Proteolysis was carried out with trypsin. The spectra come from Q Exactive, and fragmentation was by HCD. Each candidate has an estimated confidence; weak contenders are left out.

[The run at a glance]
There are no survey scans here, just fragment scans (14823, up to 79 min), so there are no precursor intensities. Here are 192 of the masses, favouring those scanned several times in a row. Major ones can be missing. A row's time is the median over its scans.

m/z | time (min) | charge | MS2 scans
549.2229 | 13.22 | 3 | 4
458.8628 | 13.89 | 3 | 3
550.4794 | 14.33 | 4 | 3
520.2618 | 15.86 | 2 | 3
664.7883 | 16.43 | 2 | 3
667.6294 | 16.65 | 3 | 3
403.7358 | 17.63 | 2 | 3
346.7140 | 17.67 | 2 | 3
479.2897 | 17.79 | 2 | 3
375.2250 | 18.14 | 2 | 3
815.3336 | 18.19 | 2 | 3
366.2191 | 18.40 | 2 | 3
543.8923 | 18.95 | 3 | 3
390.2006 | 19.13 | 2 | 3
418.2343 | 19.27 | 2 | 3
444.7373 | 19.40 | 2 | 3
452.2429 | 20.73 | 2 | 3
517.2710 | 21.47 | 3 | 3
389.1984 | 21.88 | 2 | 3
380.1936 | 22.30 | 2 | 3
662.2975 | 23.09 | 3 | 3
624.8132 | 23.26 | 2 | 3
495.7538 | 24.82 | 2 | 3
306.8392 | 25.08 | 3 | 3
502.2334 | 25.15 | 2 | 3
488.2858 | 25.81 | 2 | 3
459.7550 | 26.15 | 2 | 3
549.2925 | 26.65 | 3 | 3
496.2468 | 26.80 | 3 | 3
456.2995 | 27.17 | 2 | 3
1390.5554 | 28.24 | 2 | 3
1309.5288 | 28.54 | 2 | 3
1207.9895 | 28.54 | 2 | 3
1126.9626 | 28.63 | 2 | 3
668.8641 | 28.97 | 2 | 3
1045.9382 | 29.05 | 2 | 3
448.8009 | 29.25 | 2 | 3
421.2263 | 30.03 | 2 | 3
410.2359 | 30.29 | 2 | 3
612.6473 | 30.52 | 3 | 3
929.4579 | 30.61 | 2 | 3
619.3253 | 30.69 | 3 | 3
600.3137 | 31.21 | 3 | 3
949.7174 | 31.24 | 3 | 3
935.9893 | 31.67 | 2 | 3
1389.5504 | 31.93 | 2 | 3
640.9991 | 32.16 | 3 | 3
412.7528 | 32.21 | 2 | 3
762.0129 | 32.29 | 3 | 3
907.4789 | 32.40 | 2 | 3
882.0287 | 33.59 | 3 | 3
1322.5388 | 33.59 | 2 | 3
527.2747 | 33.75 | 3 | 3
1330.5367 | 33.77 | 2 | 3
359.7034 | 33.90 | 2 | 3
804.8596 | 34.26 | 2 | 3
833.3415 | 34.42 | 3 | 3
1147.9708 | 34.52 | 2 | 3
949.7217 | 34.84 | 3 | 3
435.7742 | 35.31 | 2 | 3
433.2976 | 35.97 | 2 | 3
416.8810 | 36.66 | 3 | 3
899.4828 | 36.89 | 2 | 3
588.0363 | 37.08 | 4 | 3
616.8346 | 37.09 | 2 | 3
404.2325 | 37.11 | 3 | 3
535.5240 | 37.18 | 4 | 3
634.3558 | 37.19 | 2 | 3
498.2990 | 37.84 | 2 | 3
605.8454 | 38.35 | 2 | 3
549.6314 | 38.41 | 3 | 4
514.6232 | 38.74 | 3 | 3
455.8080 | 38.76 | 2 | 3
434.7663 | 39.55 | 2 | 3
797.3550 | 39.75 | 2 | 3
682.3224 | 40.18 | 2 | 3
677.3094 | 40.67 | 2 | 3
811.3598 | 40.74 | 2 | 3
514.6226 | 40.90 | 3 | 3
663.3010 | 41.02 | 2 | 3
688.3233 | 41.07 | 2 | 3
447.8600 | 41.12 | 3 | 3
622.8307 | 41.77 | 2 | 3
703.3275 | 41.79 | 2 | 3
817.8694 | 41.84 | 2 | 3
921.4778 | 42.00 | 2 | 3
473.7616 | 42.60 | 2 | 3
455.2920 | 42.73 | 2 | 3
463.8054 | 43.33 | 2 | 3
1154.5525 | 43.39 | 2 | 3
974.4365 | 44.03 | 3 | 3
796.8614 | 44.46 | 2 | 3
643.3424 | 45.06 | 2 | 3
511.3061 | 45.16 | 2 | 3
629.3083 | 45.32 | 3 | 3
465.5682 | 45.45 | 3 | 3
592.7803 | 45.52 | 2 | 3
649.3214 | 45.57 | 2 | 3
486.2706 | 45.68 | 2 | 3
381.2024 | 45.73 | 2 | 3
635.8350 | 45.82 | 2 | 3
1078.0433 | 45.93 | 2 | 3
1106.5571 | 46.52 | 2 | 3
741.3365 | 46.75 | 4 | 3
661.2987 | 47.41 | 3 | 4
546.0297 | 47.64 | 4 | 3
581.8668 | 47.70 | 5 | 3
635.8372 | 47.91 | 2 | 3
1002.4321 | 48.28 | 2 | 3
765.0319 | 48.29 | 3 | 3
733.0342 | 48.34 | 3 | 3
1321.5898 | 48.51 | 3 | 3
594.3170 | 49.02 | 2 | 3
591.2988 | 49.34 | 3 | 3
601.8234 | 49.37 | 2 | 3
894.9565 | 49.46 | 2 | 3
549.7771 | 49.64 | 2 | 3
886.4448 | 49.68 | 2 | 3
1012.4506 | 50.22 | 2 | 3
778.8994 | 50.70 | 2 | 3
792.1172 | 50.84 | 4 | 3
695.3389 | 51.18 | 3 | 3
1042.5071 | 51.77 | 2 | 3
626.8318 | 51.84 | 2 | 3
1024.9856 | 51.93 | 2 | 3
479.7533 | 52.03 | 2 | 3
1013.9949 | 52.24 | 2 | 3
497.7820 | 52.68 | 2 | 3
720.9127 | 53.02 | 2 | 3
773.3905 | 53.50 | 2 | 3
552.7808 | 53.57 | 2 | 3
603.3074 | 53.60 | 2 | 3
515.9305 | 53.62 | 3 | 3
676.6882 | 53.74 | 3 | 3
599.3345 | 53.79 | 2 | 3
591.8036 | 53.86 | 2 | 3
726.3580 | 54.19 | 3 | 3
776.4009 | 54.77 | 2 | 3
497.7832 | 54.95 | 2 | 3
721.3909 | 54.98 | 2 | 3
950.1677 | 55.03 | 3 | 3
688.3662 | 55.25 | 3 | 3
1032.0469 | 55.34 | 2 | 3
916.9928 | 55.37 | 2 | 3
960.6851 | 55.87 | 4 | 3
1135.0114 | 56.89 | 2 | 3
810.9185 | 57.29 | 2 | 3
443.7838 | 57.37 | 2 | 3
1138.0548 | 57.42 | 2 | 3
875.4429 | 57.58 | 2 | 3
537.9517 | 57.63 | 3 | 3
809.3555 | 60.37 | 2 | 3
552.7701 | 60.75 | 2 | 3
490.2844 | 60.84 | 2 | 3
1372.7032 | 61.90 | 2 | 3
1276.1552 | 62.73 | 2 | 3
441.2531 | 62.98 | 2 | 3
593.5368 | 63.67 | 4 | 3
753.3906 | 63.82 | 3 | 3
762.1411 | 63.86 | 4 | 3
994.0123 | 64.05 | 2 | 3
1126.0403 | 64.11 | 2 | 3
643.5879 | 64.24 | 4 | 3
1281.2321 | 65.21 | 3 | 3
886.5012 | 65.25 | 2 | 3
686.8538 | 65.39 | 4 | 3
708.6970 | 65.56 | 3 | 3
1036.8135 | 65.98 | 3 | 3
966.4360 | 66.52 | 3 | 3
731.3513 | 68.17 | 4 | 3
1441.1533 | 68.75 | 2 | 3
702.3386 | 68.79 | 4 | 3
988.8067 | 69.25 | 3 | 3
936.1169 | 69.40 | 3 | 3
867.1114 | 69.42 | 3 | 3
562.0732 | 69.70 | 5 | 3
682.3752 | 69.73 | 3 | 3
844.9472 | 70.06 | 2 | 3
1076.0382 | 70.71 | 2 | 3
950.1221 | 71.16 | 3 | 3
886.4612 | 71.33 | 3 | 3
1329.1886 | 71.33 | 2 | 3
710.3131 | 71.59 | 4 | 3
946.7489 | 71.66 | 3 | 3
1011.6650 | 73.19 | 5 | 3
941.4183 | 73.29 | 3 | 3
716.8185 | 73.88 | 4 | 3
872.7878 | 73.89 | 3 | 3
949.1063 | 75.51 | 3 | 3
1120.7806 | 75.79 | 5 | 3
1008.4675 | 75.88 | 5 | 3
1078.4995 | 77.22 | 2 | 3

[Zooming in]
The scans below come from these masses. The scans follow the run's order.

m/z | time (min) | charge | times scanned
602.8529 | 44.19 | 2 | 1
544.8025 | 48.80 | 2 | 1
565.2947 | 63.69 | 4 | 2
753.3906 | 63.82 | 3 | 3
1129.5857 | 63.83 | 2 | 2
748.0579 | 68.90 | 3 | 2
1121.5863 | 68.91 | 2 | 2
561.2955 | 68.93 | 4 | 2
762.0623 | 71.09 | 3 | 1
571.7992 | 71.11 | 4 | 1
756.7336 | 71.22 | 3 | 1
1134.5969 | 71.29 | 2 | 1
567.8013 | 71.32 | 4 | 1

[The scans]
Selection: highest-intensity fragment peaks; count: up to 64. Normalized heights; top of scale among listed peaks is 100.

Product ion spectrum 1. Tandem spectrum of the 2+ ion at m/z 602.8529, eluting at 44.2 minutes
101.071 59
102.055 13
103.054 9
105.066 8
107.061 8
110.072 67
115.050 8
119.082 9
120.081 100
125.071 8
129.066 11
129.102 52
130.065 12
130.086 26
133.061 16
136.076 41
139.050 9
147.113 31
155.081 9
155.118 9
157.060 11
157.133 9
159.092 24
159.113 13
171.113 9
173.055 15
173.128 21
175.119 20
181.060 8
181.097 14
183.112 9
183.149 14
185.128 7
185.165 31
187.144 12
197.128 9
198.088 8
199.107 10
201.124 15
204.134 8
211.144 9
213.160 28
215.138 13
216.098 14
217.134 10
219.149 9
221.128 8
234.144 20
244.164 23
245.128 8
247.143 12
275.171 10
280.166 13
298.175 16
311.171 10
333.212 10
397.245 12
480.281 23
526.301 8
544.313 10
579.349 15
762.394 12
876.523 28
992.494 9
Fragment ions:
- 147.113: y1 +K
- 234.144: y2 +S
- 333.212: y3 +V
- 480.281: y4 +F
- 579.349: y5 +V
- 876.523: y8 +PTV
- 201.124: b2 +IS
- 129.102: y1-18
- 130.086: y1-17
- 183.112: b2-18
- 311.171: b3-18
- 173.128: a2
- 280.166: int(PTV-18)
- 298.175: int(PTV)
- 397.245: int(PTVV)
- 544.313: int(PTVVF)
- 101.071: Imm-Q
- 120.081: Imm-F
Peptide call: ISQPTVVFVSK
Probability correct: 0.99

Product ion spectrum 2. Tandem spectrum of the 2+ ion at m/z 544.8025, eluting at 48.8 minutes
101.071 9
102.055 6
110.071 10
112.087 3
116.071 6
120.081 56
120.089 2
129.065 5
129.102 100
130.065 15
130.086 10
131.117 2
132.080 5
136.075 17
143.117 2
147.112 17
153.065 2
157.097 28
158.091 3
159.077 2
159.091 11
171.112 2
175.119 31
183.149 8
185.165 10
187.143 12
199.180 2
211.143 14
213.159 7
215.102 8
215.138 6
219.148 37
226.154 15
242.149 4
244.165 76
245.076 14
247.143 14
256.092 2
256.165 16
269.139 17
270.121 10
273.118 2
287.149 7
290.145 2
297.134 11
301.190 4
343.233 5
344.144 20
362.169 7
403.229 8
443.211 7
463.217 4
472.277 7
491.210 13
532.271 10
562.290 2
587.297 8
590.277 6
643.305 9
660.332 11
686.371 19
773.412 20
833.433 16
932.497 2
Fragment ions:
- 147.112: y1 +K
- 244.165: y2 +P
- 343.233: y3 +V
- 472.277: y4 +E
- 587.297: y5 +D
- 686.371: y6 +V
- 833.433: y7 +F
- 932.497: y8 +V
- 157.097: b2 +GV
- 256.165: b3 +V
- 403.229: b4 +F
- 130.086: y1-17
- 226.154: y2-18
- 129.102: a2
- 215.102: int(VD)
- 219.148: int(VF-28)
- 245.076: int(DE)
- 247.143: int(VF)
- 344.144: int(VDE)
- 362.169: int(FVD)
- 443.211: int(VDEV)
- 491.210: int(FVDE)
- 102.055: Imm-E
- 120.081: Imm-F
Peptide call: GVVFVDEVPK
Probability correct: 0.99

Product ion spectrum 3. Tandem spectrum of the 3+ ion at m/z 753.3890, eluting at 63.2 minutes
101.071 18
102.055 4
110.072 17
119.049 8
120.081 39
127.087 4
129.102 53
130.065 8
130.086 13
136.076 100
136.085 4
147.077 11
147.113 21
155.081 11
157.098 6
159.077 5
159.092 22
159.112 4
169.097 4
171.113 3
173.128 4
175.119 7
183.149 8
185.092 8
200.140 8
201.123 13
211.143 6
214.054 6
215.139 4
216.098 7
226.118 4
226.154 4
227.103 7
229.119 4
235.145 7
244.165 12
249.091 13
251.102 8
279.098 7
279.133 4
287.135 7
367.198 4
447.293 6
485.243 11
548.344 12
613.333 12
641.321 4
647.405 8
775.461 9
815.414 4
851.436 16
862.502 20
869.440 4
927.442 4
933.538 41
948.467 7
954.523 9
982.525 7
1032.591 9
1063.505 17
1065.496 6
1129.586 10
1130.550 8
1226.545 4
Fragment ions:
- 147.113: y1 +K
- 447.293: y4 +TAK
- 548.344: y5 +T
- 647.405: y6 +V
- 775.461: y7 +Q
- 862.502: y8 +S
- 933.538: y9 +A
- 1032.591: y10 +V
- 249.091: b2 +TM[+15.9949]
- 948.467: b8
- 1063.505: b9 +D
- 1226.545: b10 +Y
- 129.102: y1-18
- 130.086: y1-17
- 185.092: b2-64
- 1129.586: p^2+
- 287.135: int(ASQ)
- 101.071: Imm-Q
- 102.055: Imm-E
- 136.076: Imm-Y
Peptide call: TM[+15.9949]TEKEIVDYVASQVTTAKK
Probability correct: 0.99

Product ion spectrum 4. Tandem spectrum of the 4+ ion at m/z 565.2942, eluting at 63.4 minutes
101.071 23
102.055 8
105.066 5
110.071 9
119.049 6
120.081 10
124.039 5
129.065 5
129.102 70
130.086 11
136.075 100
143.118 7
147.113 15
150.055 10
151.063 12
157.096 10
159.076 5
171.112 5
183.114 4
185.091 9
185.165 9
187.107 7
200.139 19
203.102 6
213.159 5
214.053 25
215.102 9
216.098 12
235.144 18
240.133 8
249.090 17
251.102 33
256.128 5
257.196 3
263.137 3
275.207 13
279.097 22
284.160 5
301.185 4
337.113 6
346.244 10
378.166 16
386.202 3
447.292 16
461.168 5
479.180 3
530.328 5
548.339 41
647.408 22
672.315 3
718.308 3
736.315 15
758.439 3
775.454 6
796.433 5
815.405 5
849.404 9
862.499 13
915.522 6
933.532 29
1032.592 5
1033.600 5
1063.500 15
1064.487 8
Same neutral mass as scan 3, in a different charge state and at about the same time. The peaks in common include that scan's b9, y1, y4, y5, y6, y8, y9 and y10.
Fragment ions:
- 147.113: y1 +K
- 275.207: y2 +K
- 346.244: y3 +A
- 447.292: y4 +T
- 548.339: y5 +T
- 647.408: y6 +V
- 862.499: y8 +SQ
- 933.532: y9 +A
- 1032.592: y10 +V
- 249.090: b2 +TM[+15.9949]
- 479.180: b4 +TE
- 736.315: b6 +KE
- 849.404: b7 +I
- 1063.500: b9 +VD
- 129.102: y1-18
- 130.086: y1-17
- 257.196: y2-18
- 530.328: y5-18
- 758.439: y7-17
- 915.522: y9-18
- 185.091: b2-64
- 461.168: b4-18
- 672.315: b6-64
- 718.308: b6-18
- 143.118: int(VA-28)
- 159.076: int(AS)
- 171.112: int(VA)
- 185.165: int(IV-28)
- 187.107: int(VD-28)
- 200.139: int(AK)
- 203.102: int(TT)
- 213.159: int(IV)
- 215.102: int(VD)
- 216.098: int(SQ)
- 235.144: int(YV-28)
- 251.102: int(DY-28)
- 263.137: int(YV)
- 279.097: int(DY)
- 301.185: int(TAK)
- 378.166: int(VDY)
- 386.202: int(VASQ)
- 101.071: Imm-Q
- 102.055: Imm-E
- 136.075: Imm-Y
- 1033.600: y10 13C
Peptide call: TM[+15.9949]TEKEIVDYVASQVTTAKK
Probability correct: 0.99

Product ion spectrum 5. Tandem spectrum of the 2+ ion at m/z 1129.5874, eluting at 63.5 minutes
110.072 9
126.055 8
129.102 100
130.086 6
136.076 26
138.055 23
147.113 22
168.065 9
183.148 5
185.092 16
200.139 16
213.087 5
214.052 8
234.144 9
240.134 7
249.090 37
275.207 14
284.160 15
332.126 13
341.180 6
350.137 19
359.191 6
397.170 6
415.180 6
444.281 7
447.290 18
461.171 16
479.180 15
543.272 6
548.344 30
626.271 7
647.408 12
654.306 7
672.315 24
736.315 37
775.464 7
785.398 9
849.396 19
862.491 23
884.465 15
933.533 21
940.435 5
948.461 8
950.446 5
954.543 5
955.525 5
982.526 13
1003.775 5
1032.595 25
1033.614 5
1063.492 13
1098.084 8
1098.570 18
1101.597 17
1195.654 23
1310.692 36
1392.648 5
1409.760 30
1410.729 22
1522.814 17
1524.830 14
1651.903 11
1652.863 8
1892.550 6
The same neutral mass as scan 4, at another charge and at about the same time. Recurring here: that scan's y1, y2, y4, y5, y6, y8, y9 and y10.
Fragment ions:
- 147.113: y1 +K
- 275.207: y2 +K
- 447.290: y4 +TA
- 548.344: y5 +T
- 647.408: y6 +V
- 775.464: y7 +Q
- 862.491: y8 +S
- 933.533: y9 +A
- 1032.595: y10 +V
- 1195.654: y11 +Y
- 1310.692: y12 +D
- 1409.760: y13 +V
- 1651.903: y15 +EI
- 249.090: b2 +TM[+15.9949]
- 350.137: b3 +T
- 479.180: b4 +E
- 736.315: b6 +KE
- 849.396: b7 +I
- 948.461: b8 +V
- 1063.492: b9 +D
- 129.102: y1-18
- 130.086: y1-17
- 185.092: b2-64
- 332.126: b3-18
- 415.180: b4-64
- 461.171: b4-18
- 543.272: b5-64
- 672.315: b6-64
- 785.398: b7-64
- 884.465: b8-64
- 654.306: b11-18^2+
- 200.139: int(AK)
- 341.180: int(TEK-18)
- 359.191: int(TEK)
- 136.076: Imm-Y
Peptide call: TM[+15.9949]TEKEIVDYVASQVTTAKK
Probability correct: 0.99

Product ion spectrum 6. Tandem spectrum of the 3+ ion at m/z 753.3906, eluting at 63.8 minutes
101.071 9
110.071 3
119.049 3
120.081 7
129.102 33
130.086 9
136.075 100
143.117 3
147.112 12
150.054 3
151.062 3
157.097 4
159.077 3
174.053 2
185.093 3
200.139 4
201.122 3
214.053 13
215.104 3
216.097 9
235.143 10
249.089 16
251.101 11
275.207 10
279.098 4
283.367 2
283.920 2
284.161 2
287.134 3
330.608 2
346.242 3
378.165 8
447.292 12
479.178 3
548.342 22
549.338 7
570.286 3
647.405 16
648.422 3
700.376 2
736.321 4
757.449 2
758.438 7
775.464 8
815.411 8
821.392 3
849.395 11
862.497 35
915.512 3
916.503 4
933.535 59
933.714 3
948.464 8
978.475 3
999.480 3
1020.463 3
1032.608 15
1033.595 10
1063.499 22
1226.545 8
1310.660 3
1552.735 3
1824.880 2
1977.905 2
The same neutral mass as scan 4, in a different charge state and at about the same time. The peaks in common include scan 4's y2, y3, y4, y5, y6, y8, y9 and y10.
Fragment ions:
- 147.112: y1 +K
- 275.207: y2 +K
- 346.242: y3 +A
- 447.292: y4 +T
- 548.342: y5 +T
- 647.405: y6 +V
- 775.464: y7 +Q
- 862.497: y8 +S
- 933.535: y9 +A
- 1032.608: y10 +V
- 249.089: b2 +TM[+15.9949]
- 479.178: b4 +TE
- 736.321: b6 +KE
- 849.395: b7 +I
- 948.464: b8 +V
- 1063.499: b9 +D
- 1226.545: b10 +Y
- 129.102: y1-18
- 130.086: y1-17
- 757.449: y7-18
- 758.438: y7-17
- 915.512: y9-18
- 916.503: y9-17
- 185.093: b2-64
- 159.077: int(AS)
- 200.139: int(AK)
- 201.122: int(VT)
- 215.104: int(VD)
- 216.097: int(SQ)
- 251.101: int(DY-28)
- 279.098: int(DY)
- 287.134: int(ASQ)
- 378.165: int(VDY)
- 101.071: Imm-Q
- 136.075: Imm-Y
Peptide call: TM[+15.9949]TEKEIVDYVASQVTTAKK
Probability correct: 0.99

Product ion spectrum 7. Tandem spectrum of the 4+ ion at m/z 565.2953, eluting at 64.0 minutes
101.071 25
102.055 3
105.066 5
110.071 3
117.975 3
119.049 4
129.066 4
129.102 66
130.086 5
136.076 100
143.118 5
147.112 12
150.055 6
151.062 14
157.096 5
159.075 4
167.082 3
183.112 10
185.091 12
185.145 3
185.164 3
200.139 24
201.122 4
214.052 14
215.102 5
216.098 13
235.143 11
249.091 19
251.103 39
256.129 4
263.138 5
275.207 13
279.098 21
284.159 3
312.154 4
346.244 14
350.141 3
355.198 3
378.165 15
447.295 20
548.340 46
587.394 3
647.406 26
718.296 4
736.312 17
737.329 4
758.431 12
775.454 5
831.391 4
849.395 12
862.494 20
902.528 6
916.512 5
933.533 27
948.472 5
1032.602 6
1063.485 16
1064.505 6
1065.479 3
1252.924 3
The same neutral mass as scan 6, at another charge and at about the same time. Recurring here: scan 6's y3, y4, y5, y6, y7, y8, y9 and y10.
Fragment ions:
- 147.112: y1 +K
- 275.207: y2 +K
- 346.244: y3 +A
- 447.295: y4 +T
- 548.340: y5 +T
- 647.406: y6 +V
- 775.454: y7 +Q
- 862.494: y8 +S
- 933.533: y9 +A
- 1032.602: y10 +V
- 249.091: b2 +TM[+15.9949]
- 350.141: b3 +T
- 736.312: b6 +EKE
- 849.395: b7 +I
- 948.472: b8 +V
- 1063.485: b9 +D
- 129.102: y1-18
- 130.086: y1-17
- 758.431: y7-17
- 916.512: y9-17
- 185.091: b2-64
- 718.296: b6-18
- 831.391: b7-18
- 159.075: int(AS)
- 183.112: int(VT-18)
- 200.139: int(AK)
- 201.122: int(VT)
- 215.102: int(VD)
- 216.098: int(SQ)
- 235.143: int(YV-28)
- 251.103: int(DY-28)
- 263.138: int(YV)
- 279.098: int(DY)
- 378.165: int(VDY)
- 101.071: Imm-Q
- 102.055: Imm-E
- 136.076: Imm-Y
Peptide call: TM[+15.9949]TEKEIVDYVASQVTTAKK
Probability correct: 0.99

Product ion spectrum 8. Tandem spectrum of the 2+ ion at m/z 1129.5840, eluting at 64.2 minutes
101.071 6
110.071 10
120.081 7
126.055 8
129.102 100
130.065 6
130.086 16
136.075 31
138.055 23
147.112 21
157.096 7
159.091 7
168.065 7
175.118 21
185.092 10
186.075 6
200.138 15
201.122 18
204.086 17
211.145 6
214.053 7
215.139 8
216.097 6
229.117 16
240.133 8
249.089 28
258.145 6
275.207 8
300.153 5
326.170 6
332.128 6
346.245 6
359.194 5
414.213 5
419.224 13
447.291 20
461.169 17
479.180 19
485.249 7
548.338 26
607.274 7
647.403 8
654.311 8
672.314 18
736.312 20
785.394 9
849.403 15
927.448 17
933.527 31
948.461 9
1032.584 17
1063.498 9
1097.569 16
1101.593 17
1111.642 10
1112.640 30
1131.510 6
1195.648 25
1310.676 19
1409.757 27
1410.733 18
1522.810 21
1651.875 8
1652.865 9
The same neutral mass as scan 7, at another charge and at about the same time. The peaks in common include that scan's b9, y1, y2, y3, y4, y5, y6 and y9.
Fragment ions:
- 147.112: y1 +K
- 275.207: y2 +K
- 346.245: y3 +A
- 447.291: y4 +T
- 548.338: y5 +T
- 647.403: y6 +V
- 933.527: y9 +ASQ
- 1195.648: y11 +YV
- 1310.676: y12 +D
- 1409.757: y13 +V
- 1651.875: y15 +EI
- 249.089: b2 +TM[+15.9949]
- 479.180: b4 +TE
- 607.274: b5 +K
- 736.312: b6 +E
- 849.403: b7 +I
- 948.461: b8 +V
- 1063.498: b9 +D
- 129.102: y1-18
- 130.086: y1-17
- 185.092: b2-64
- 332.128: b3-18
- 461.169: b4-18
- 672.314: b6-64
- 654.311: b11-18^2+
- 200.138: int(AK)
- 201.122: int(VT)
- 216.097: int(SQ)
- 240.133: int(EK-18)
- 258.145: int(EK)
- 359.194: int(TEK)
- 101.071: Imm-Q
- 136.075: Imm-Y
- 1652.865: y15 13C
Peptide call: TM[+15.9949]TEKEIVDYVASQVTTAKK
Probability correct: 0.99

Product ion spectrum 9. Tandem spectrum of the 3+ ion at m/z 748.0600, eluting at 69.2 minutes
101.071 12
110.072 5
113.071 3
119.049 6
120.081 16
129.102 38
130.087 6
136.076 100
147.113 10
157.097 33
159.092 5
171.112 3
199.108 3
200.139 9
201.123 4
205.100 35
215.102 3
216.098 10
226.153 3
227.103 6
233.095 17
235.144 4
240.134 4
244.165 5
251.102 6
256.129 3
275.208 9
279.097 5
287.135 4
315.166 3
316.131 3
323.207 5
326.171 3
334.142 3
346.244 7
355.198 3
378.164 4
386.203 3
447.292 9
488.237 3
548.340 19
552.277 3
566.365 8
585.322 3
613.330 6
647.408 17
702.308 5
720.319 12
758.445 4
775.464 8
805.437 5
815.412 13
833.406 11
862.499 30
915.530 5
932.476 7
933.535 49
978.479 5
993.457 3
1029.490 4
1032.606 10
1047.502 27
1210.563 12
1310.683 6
Relative to scan 3, this peptide measures about 15.99 Da lighter. The peaks in common include that scan's y1, y4, y5, y6, y7, y8, y9 and y10. Moved by the same mass: scan 3's b8 to 932.476, b9 to 1047.502, b10 to 1210.563.
Fragment ions:
- 147.113: y1 +K
- 275.208: y2 +K
- 346.244: y3 +A
- 447.292: y4 +T
- 548.340: y5 +T
- 647.408: y6 +V
- 775.464: y7 +Q
- 862.499: y8 +S
- 933.535: y9 +A
- 1032.606: y10 +V
- 1310.683: y12 +DY
- 233.095: b2 +TM
- 334.142: b3 +T
- 720.319: b6 +EKE
- 833.406: b7 +I
- 932.476: b8 +V
- 1047.502: b9 +D
- 1210.563: b10 +Y
- 129.102: y1-18
- 130.087: y1-17
- 758.445: y7-17
- 915.530: y9-18
- 316.131: b3-18
- 287.135: b5-18^2+
- 702.308: b6-18
- 1029.490: b9-18
- 205.100: a2
- 171.112: int(VA)
- 200.139: int(AK)
- 201.123: int(VT)
- 215.102: int(VD)
- 216.098: int(SQ)
- 251.102: int(DY-28)
- 279.097: int(DY)
- 315.166: int(SQV)
- 378.164: int(VDY)
- 386.203: int(VASQ)
- 488.237: int(TEKE)
- 101.071: Imm-Q
- 136.076: Imm-Y
Peptide call: TMTEKEIVDYVASQVTTAKK
Probability correct: 0.99

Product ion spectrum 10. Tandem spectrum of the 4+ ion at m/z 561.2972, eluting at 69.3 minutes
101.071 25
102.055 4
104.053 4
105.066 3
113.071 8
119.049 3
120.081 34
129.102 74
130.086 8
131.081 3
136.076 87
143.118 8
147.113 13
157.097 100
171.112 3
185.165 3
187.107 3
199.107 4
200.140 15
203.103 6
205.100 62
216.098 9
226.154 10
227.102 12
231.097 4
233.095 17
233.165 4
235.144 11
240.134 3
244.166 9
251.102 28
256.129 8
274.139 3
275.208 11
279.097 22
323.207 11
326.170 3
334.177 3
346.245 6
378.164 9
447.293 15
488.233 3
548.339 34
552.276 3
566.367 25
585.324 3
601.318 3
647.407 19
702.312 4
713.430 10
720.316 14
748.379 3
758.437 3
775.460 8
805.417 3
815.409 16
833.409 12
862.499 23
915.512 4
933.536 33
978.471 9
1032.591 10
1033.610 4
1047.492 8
Same neutral mass as scan 9, at another charge and at about the same time. The peaks in common include scan 9's y3, y4, y5, y6, y7, y8, y9 and y10.
Fragment ions:
- 147.113: y1 +K
- 275.208: y2 +K
- 346.245: y3 +A
- 447.293: y4 +T
- 548.339: y5 +T
- 647.407: y6 +V
- 775.460: y7 +Q
- 862.499: y8 +S
- 933.536: y9 +A
- 1032.591: y10 +V
- 233.095: b2 +TM
- 720.316: b6
- 833.409: b7 +I
- 1047.492: b9 +VD
- 129.102: y1-18
- 130.086: y1-17
- 758.437: y7-17
- 915.512: y9-18
- 702.312: b6-18
- 205.100: a2
- 143.118: int(VA-28)
- 171.112: int(VA)
- 200.140: int(AK)
- 203.103: int(TT)
- 216.098: int(SQ)
- 231.097: int(TE)
- 251.102: int(DY-28)
- 256.129: int(TTA-18)
- 274.139: int(TTA)
- 279.097: int(DY)
- 334.177: int(YVA)
- 378.164: int(VDY)
- 488.233: int(TEKE)
- 101.071: Imm-Q
- 102.055: Imm-E
- 104.053: Imm-M
- 136.076: Imm-Y
Peptide call: TMTEKEIVDYVASQVTTAKK
Probability correct: 0.99

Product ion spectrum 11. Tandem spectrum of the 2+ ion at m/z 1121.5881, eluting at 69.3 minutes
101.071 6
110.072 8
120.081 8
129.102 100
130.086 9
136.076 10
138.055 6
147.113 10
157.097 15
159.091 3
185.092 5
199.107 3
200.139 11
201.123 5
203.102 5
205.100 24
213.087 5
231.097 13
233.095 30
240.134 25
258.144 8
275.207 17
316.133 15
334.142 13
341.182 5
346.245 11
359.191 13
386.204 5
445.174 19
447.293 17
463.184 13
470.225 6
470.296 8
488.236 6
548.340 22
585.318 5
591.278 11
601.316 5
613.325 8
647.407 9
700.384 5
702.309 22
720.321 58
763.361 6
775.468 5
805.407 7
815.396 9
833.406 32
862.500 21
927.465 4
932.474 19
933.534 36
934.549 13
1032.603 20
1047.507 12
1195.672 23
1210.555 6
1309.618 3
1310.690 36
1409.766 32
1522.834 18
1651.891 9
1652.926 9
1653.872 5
The same neutral mass as scan 10, in a different charge state and at about the same time. Shared peaks include that scan's y3, y4, y5, y6, y7, y8, y9 and y10.
Fragment ions:
- 147.113: y1 +K
- 275.207: y2 +K
- 346.245: y3 +A
- 447.293: y4 +T
- 548.340: y5 +T
- 647.407: y6 +V
- 775.468: y7 +Q
- 862.500: y8 +S
- 933.534: y9 +A
- 1032.603: y10 +V
- 1195.672: y11 +Y
- 1310.690: y12 +D
- 1409.766: y13 +V
- 1522.834: y14 +I
- 1651.891: y15 +E
- 233.095: b2 +TM
- 334.142: b3 +T
- 463.184: b4 +E
- 591.278: b5 +K
- 720.321: b6 +E
- 833.406: b7 +I
- 932.474: b8 +V
- 1047.507: b9 +D
- 1210.555: b10 +Y
- 1309.618: b11 +V
- 129.102: y1-18
- 130.086: y1-17
- 316.133: b3-18
- 445.174: b4-18
- 702.309: b6-18
- 815.396: b7-18
- 205.100: a2
- 805.407: a7
- 185.092: int(TT-18)
- 200.139: int(AK)
- 201.123: int(VT)
- 203.102: int(TT)
- 213.087: int(TE-18)
- 231.097: int(TE)
- 240.134: int(EK-18)
- 258.144: int(EK)
- 341.182: int(TEK-18)
- 359.191: int(TEK)
- 386.204: int(VASQ)
- 470.296: int(KEIV)
- 488.236: int(TEKE)
- 101.071: Imm-Q
- 136.076: Imm-Y
Peptide call: TMTEKEIVDYVASQVTTAKK
Probability correct: 0.99

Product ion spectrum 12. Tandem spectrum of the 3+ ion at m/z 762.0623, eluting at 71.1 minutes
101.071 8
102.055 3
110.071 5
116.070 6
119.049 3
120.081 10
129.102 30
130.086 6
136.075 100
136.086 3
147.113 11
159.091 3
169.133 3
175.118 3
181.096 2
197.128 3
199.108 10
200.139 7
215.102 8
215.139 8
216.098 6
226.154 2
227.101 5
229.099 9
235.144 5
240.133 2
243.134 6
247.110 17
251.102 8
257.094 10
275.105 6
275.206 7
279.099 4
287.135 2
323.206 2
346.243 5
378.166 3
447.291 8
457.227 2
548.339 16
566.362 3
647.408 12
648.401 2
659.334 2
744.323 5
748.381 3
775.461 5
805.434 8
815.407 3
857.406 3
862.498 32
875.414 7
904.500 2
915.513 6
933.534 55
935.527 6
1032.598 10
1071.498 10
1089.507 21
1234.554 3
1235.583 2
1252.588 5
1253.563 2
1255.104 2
Compared with scan 11, the neutral mass is about 42.00 Da heavier. Shared peaks include scan 11's y3, y4, y5, y6, y7, y8, y9 and y10. Moved by the same mass: that scan's b2 to 275.105, b7 to 875.414, b9 to 1089.507.
Fragment ions:
- 147.113: y1 +K
- 275.206: y2 +K
- 346.243: y3 +A
- 447.291: y4 +T
- 548.339: y5 +T
- 647.408: y6 +V
- 775.461: y7 +Q
- 862.498: y8 +S
- 933.534: y9 +A
- 1032.598: y10 +V
- 275.105: b2 +[+42.0106]-TM
- 875.414: b7
- 1089.507: b9 +VD
- 129.102: y1-18
- 130.086: y1-17
- 915.513: y9-18
- 257.094: b2-18
- 744.323: b6-18
- 857.406: b7-18
- 1071.498: b9-18
- 1234.554: b10-18
- 116.070: a1
- 247.110: a2
- 200.139: int(AK)
- 215.102: int(VD)
- 215.139: int(EI-28)
- 216.098: int(SQ)
- 243.134: int(EI)
- 251.102: int(DY-28)
- 279.099: int(DY)
- 287.135: int(ASQ)
- 378.166: int(VDY)
- 457.227: int(EIVD)
- 101.071: Imm-Q
- 102.055: Imm-E
- 136.075: Imm-Y
Peptide call: [+42.0106]-TMTEKEIVDYVASQVTTAKK
Probability correct: 0.90

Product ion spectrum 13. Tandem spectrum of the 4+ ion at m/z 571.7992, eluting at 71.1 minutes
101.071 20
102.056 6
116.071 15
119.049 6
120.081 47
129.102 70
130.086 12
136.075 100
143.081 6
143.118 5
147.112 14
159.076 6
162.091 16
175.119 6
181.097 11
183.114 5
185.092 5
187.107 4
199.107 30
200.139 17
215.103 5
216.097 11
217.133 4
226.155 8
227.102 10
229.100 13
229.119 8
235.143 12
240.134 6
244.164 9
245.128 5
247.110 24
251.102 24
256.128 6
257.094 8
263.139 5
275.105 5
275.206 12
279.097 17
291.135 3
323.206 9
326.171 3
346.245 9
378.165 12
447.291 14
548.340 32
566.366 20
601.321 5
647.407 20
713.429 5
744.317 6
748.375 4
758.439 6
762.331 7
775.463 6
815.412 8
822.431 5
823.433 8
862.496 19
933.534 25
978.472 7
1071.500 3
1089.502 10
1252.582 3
The same neutral mass as scan 12, in a different charge state and at about the same time. Recurring here: that scan's y2, y3, y4, y5, y6, y7, y8 and y9.
Fragment ions:
- 147.112: y1 +K
- 275.206: y2 +K
- 346.245: y3 +A
- 447.291: y4 +T
- 548.340: y5 +T
- 647.407: y6 +V
- 775.463: y7 +Q
- 862.496: y8 +S
- 933.534: y9 +A
- 275.105: b2 +[+42.0106]-TM
- 762.331: b6
- 1089.502: b9 +IVD
- 1252.582: b10 +Y
- 129.102: y1-18
- 130.086: y1-17
- 758.439: y7-17
- 257.094: b2-18
- 744.317: b6-18
- 1071.500: b9-18
- 116.071: a1
- 247.110: a2
- 159.076: int(AS)
- 187.107: int(VD-28)
- 200.139: int(AK)
- 215.103: int(VD)
- 216.097: int(SQ)
- 235.143: int(YV-28)
- 251.102: int(DY-28)
- 263.139: int(YV)
- 279.097: int(DY)
- 378.165: int(VDY)
- 101.071: Imm-Q
- 102.056: Imm-E
- 136.075: Imm-Y
Peptide call: [+42.0106]-TMTEKEIVDYVASQVTTAKK
Probability correct: 0.90

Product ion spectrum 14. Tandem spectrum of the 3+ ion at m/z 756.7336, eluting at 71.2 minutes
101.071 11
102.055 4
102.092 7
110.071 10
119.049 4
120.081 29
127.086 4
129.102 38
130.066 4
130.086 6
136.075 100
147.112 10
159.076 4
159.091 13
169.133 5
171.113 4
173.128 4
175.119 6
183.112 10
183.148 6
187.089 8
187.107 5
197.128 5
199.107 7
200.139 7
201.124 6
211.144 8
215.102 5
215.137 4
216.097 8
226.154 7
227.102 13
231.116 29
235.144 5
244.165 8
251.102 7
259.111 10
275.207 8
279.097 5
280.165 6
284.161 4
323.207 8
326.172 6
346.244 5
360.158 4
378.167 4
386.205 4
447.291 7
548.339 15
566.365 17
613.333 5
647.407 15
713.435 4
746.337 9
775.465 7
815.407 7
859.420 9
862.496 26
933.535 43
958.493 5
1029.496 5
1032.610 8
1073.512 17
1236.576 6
Relative to scan 11, the neutral mass is about 26.02 Da heavier. Shared peaks include scan 11's y3, y4, y5, y6, y7, y8, y9 and y10. Moved by the same mass: scan 11's b2 to 259.111, b3 to 360.158, b6 to 746.337, b7 to 859.420, b8 to 958.493.
Fragment ions:
- 147.112: y1 +K
- 275.207: y2 +K
- 346.244: y3 +A
- 447.291: y4 +T
- 548.339: y5 +T
- 647.407: y6 +V
- 775.465: y7 +Q
- 862.496: y8 +S
- 933.535: y9 +A
- 1032.610: y10 +V
- 259.111: b2 +[+26.0157]-TM
- 360.158: b3 +T
- 746.337: b6 +EKE
- 859.420: b7 +I
- 958.493: b8 +V
- 1073.512: b9 +D
- 1236.576: b10 +Y
- 129.102: y1-18
- 130.086: y1-17
- 231.116: a2
- 159.076: int(AS)
- 171.113: int(VA)
- 173.128: int(VT-28)
- 183.112: int(VT-18)
- 187.107: int(VD-28)
- 200.139: int(AK)
- 201.124: int(VT)
- 215.102: int(VD)
- 216.097: int(SQ)
- 251.102: int(DY-28)
- 279.097: int(DY)
- 378.167: int(VDY)
- 386.205: int(VASQ)
- 101.071: Imm-Q
- 102.055: Imm-E
- 136.075: Imm-Y
Peptide call: [+26.0157]-TMTEKEIVDYVASQVTTAKK
Probability correct: 0.75

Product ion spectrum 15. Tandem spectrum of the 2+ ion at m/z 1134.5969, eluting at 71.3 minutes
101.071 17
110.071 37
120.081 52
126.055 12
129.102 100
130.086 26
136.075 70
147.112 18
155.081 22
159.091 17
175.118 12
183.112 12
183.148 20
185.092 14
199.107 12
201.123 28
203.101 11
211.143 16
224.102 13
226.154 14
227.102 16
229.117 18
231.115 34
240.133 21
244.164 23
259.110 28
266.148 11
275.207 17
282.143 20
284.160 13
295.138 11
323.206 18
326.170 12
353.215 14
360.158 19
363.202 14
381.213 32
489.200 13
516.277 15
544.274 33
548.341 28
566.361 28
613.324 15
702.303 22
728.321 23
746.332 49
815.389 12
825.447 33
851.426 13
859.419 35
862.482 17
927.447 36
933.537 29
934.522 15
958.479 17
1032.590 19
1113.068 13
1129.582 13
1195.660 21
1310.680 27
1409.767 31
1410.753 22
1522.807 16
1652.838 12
Compared with scan 11, this peptide measures about 26.02 Da heavier. The peaks in common include scan 11's y2, y5, y8, y9, y10, y11, y12 and y13. Shifted by that mass: scan 11's b2 to 259.110, b3 to 360.158, b4 to 489.200, b6 to 746.332, b7 to 859.419.
Fragment ions:
- 147.112: y1 +K
- 275.207: y2 +K
- 548.341: y5 +TTA
- 862.482: y8 +SQV
- 933.537: y9 +A
- 1032.590: y10 +V
- 1195.660: y11 +Y
- 1310.680: y12 +D
- 1409.767: y13 +V
- 259.110: b2 +[+26.0157]-TM
- 360.158: b3 +T
- 489.200: b4 +E
- 746.332: b6 +KE
- 859.419: b7 +I
- 958.479: b8 +V
- 129.102: y1-18
- 130.086: y1-17
- 728.321: b6-18
- 231.115: a2
- 101.071: Imm-Q
- 136.075: Imm-Y
Peptide call: [+26.0157]-TMTEKEIVDYVASQVTTAKK
Probability correct: 0.85

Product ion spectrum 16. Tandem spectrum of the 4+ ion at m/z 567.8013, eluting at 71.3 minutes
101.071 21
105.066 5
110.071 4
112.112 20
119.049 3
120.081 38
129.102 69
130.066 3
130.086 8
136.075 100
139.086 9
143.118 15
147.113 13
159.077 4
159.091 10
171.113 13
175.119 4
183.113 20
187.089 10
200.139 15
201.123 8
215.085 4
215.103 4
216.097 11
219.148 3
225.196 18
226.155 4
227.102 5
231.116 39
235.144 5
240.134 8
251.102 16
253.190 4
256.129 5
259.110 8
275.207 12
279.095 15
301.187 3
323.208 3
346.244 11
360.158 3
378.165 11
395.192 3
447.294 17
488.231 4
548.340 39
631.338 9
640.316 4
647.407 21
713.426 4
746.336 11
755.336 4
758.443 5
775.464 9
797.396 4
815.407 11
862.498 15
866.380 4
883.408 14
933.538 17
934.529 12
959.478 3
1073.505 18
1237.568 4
The same neutral mass as scan 15, at another charge and at about the same time. The peaks in common include that scan's b2, b3, b6, y1, y2, y5, y8 and y9.
Fragment ions:
- 147.113: y1 +K
- 275.207: y2 +K
- 346.244: y3 +A
- 447.294: y4 +T
- 548.340: y5 +T
- 647.407: y6 +V
- 775.464: y7 +Q
- 862.498: y8 +S
- 933.538: y9 +A
- 259.110: b2 +[+26.0157]-TM
- 360.158: b3 +T
- 746.336: b6 +EKE
- 129.102: y1-18
- 130.086: y1-17
- 758.443: y7-17
- 231.116: a2
- 143.118: int(VA-28)
- 159.077: int(AS)
- 171.113: int(VA)
- 183.113: int(VT-18)
- 200.139: int(AK)
- 201.123: int(VT)
- 215.103: int(VD)
- 216.097: int(SQ)
- 251.102: int(DY-28)
- 279.095: int(DY)
- 301.187: int(TAK)
- 378.165: int(VDY)
- 488.231: int(TEKE)
- 101.071: Imm-Q
- 136.075: Imm-Y
Peptide call: [+26.0157]-TMTEKEIVDYVASQVTTAKK
Probability correct: 0.90

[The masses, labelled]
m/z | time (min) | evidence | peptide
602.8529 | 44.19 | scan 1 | ISQPTVVFVSK
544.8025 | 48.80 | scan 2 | GVVFVDEVPK
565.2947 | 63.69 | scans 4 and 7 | TM[+15.9949]TEKEIVDYVASQVTTAKK
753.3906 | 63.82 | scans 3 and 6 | TM[+15.9949]TEKEIVDYVASQVTTAKK
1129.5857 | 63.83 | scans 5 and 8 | TM[+15.9949]TEKEIVDYVASQVTTAKK
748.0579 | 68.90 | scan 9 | TMTEKEIVDYVASQVTTAKK
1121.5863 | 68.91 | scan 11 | TMTEKEIVDYVASQVTTAKK
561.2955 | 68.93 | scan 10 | TMTEKEIVDYVASQVTTAKK
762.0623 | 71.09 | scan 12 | [+42.0106]-TMTEKEIVDYVASQVTTAKK
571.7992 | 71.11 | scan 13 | [+42.0106]-TMTEKEIVDYVASQVTTAKK
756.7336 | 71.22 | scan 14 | [+26.0157]-TMTEKEIVDYVASQVTTAKK (uncertain)
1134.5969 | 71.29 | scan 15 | [+26.0157]-TMTEKEIVDYVASQVTTAKK
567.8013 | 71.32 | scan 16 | [+26.0157]-TMTEKEIVDYVASQVTTAKK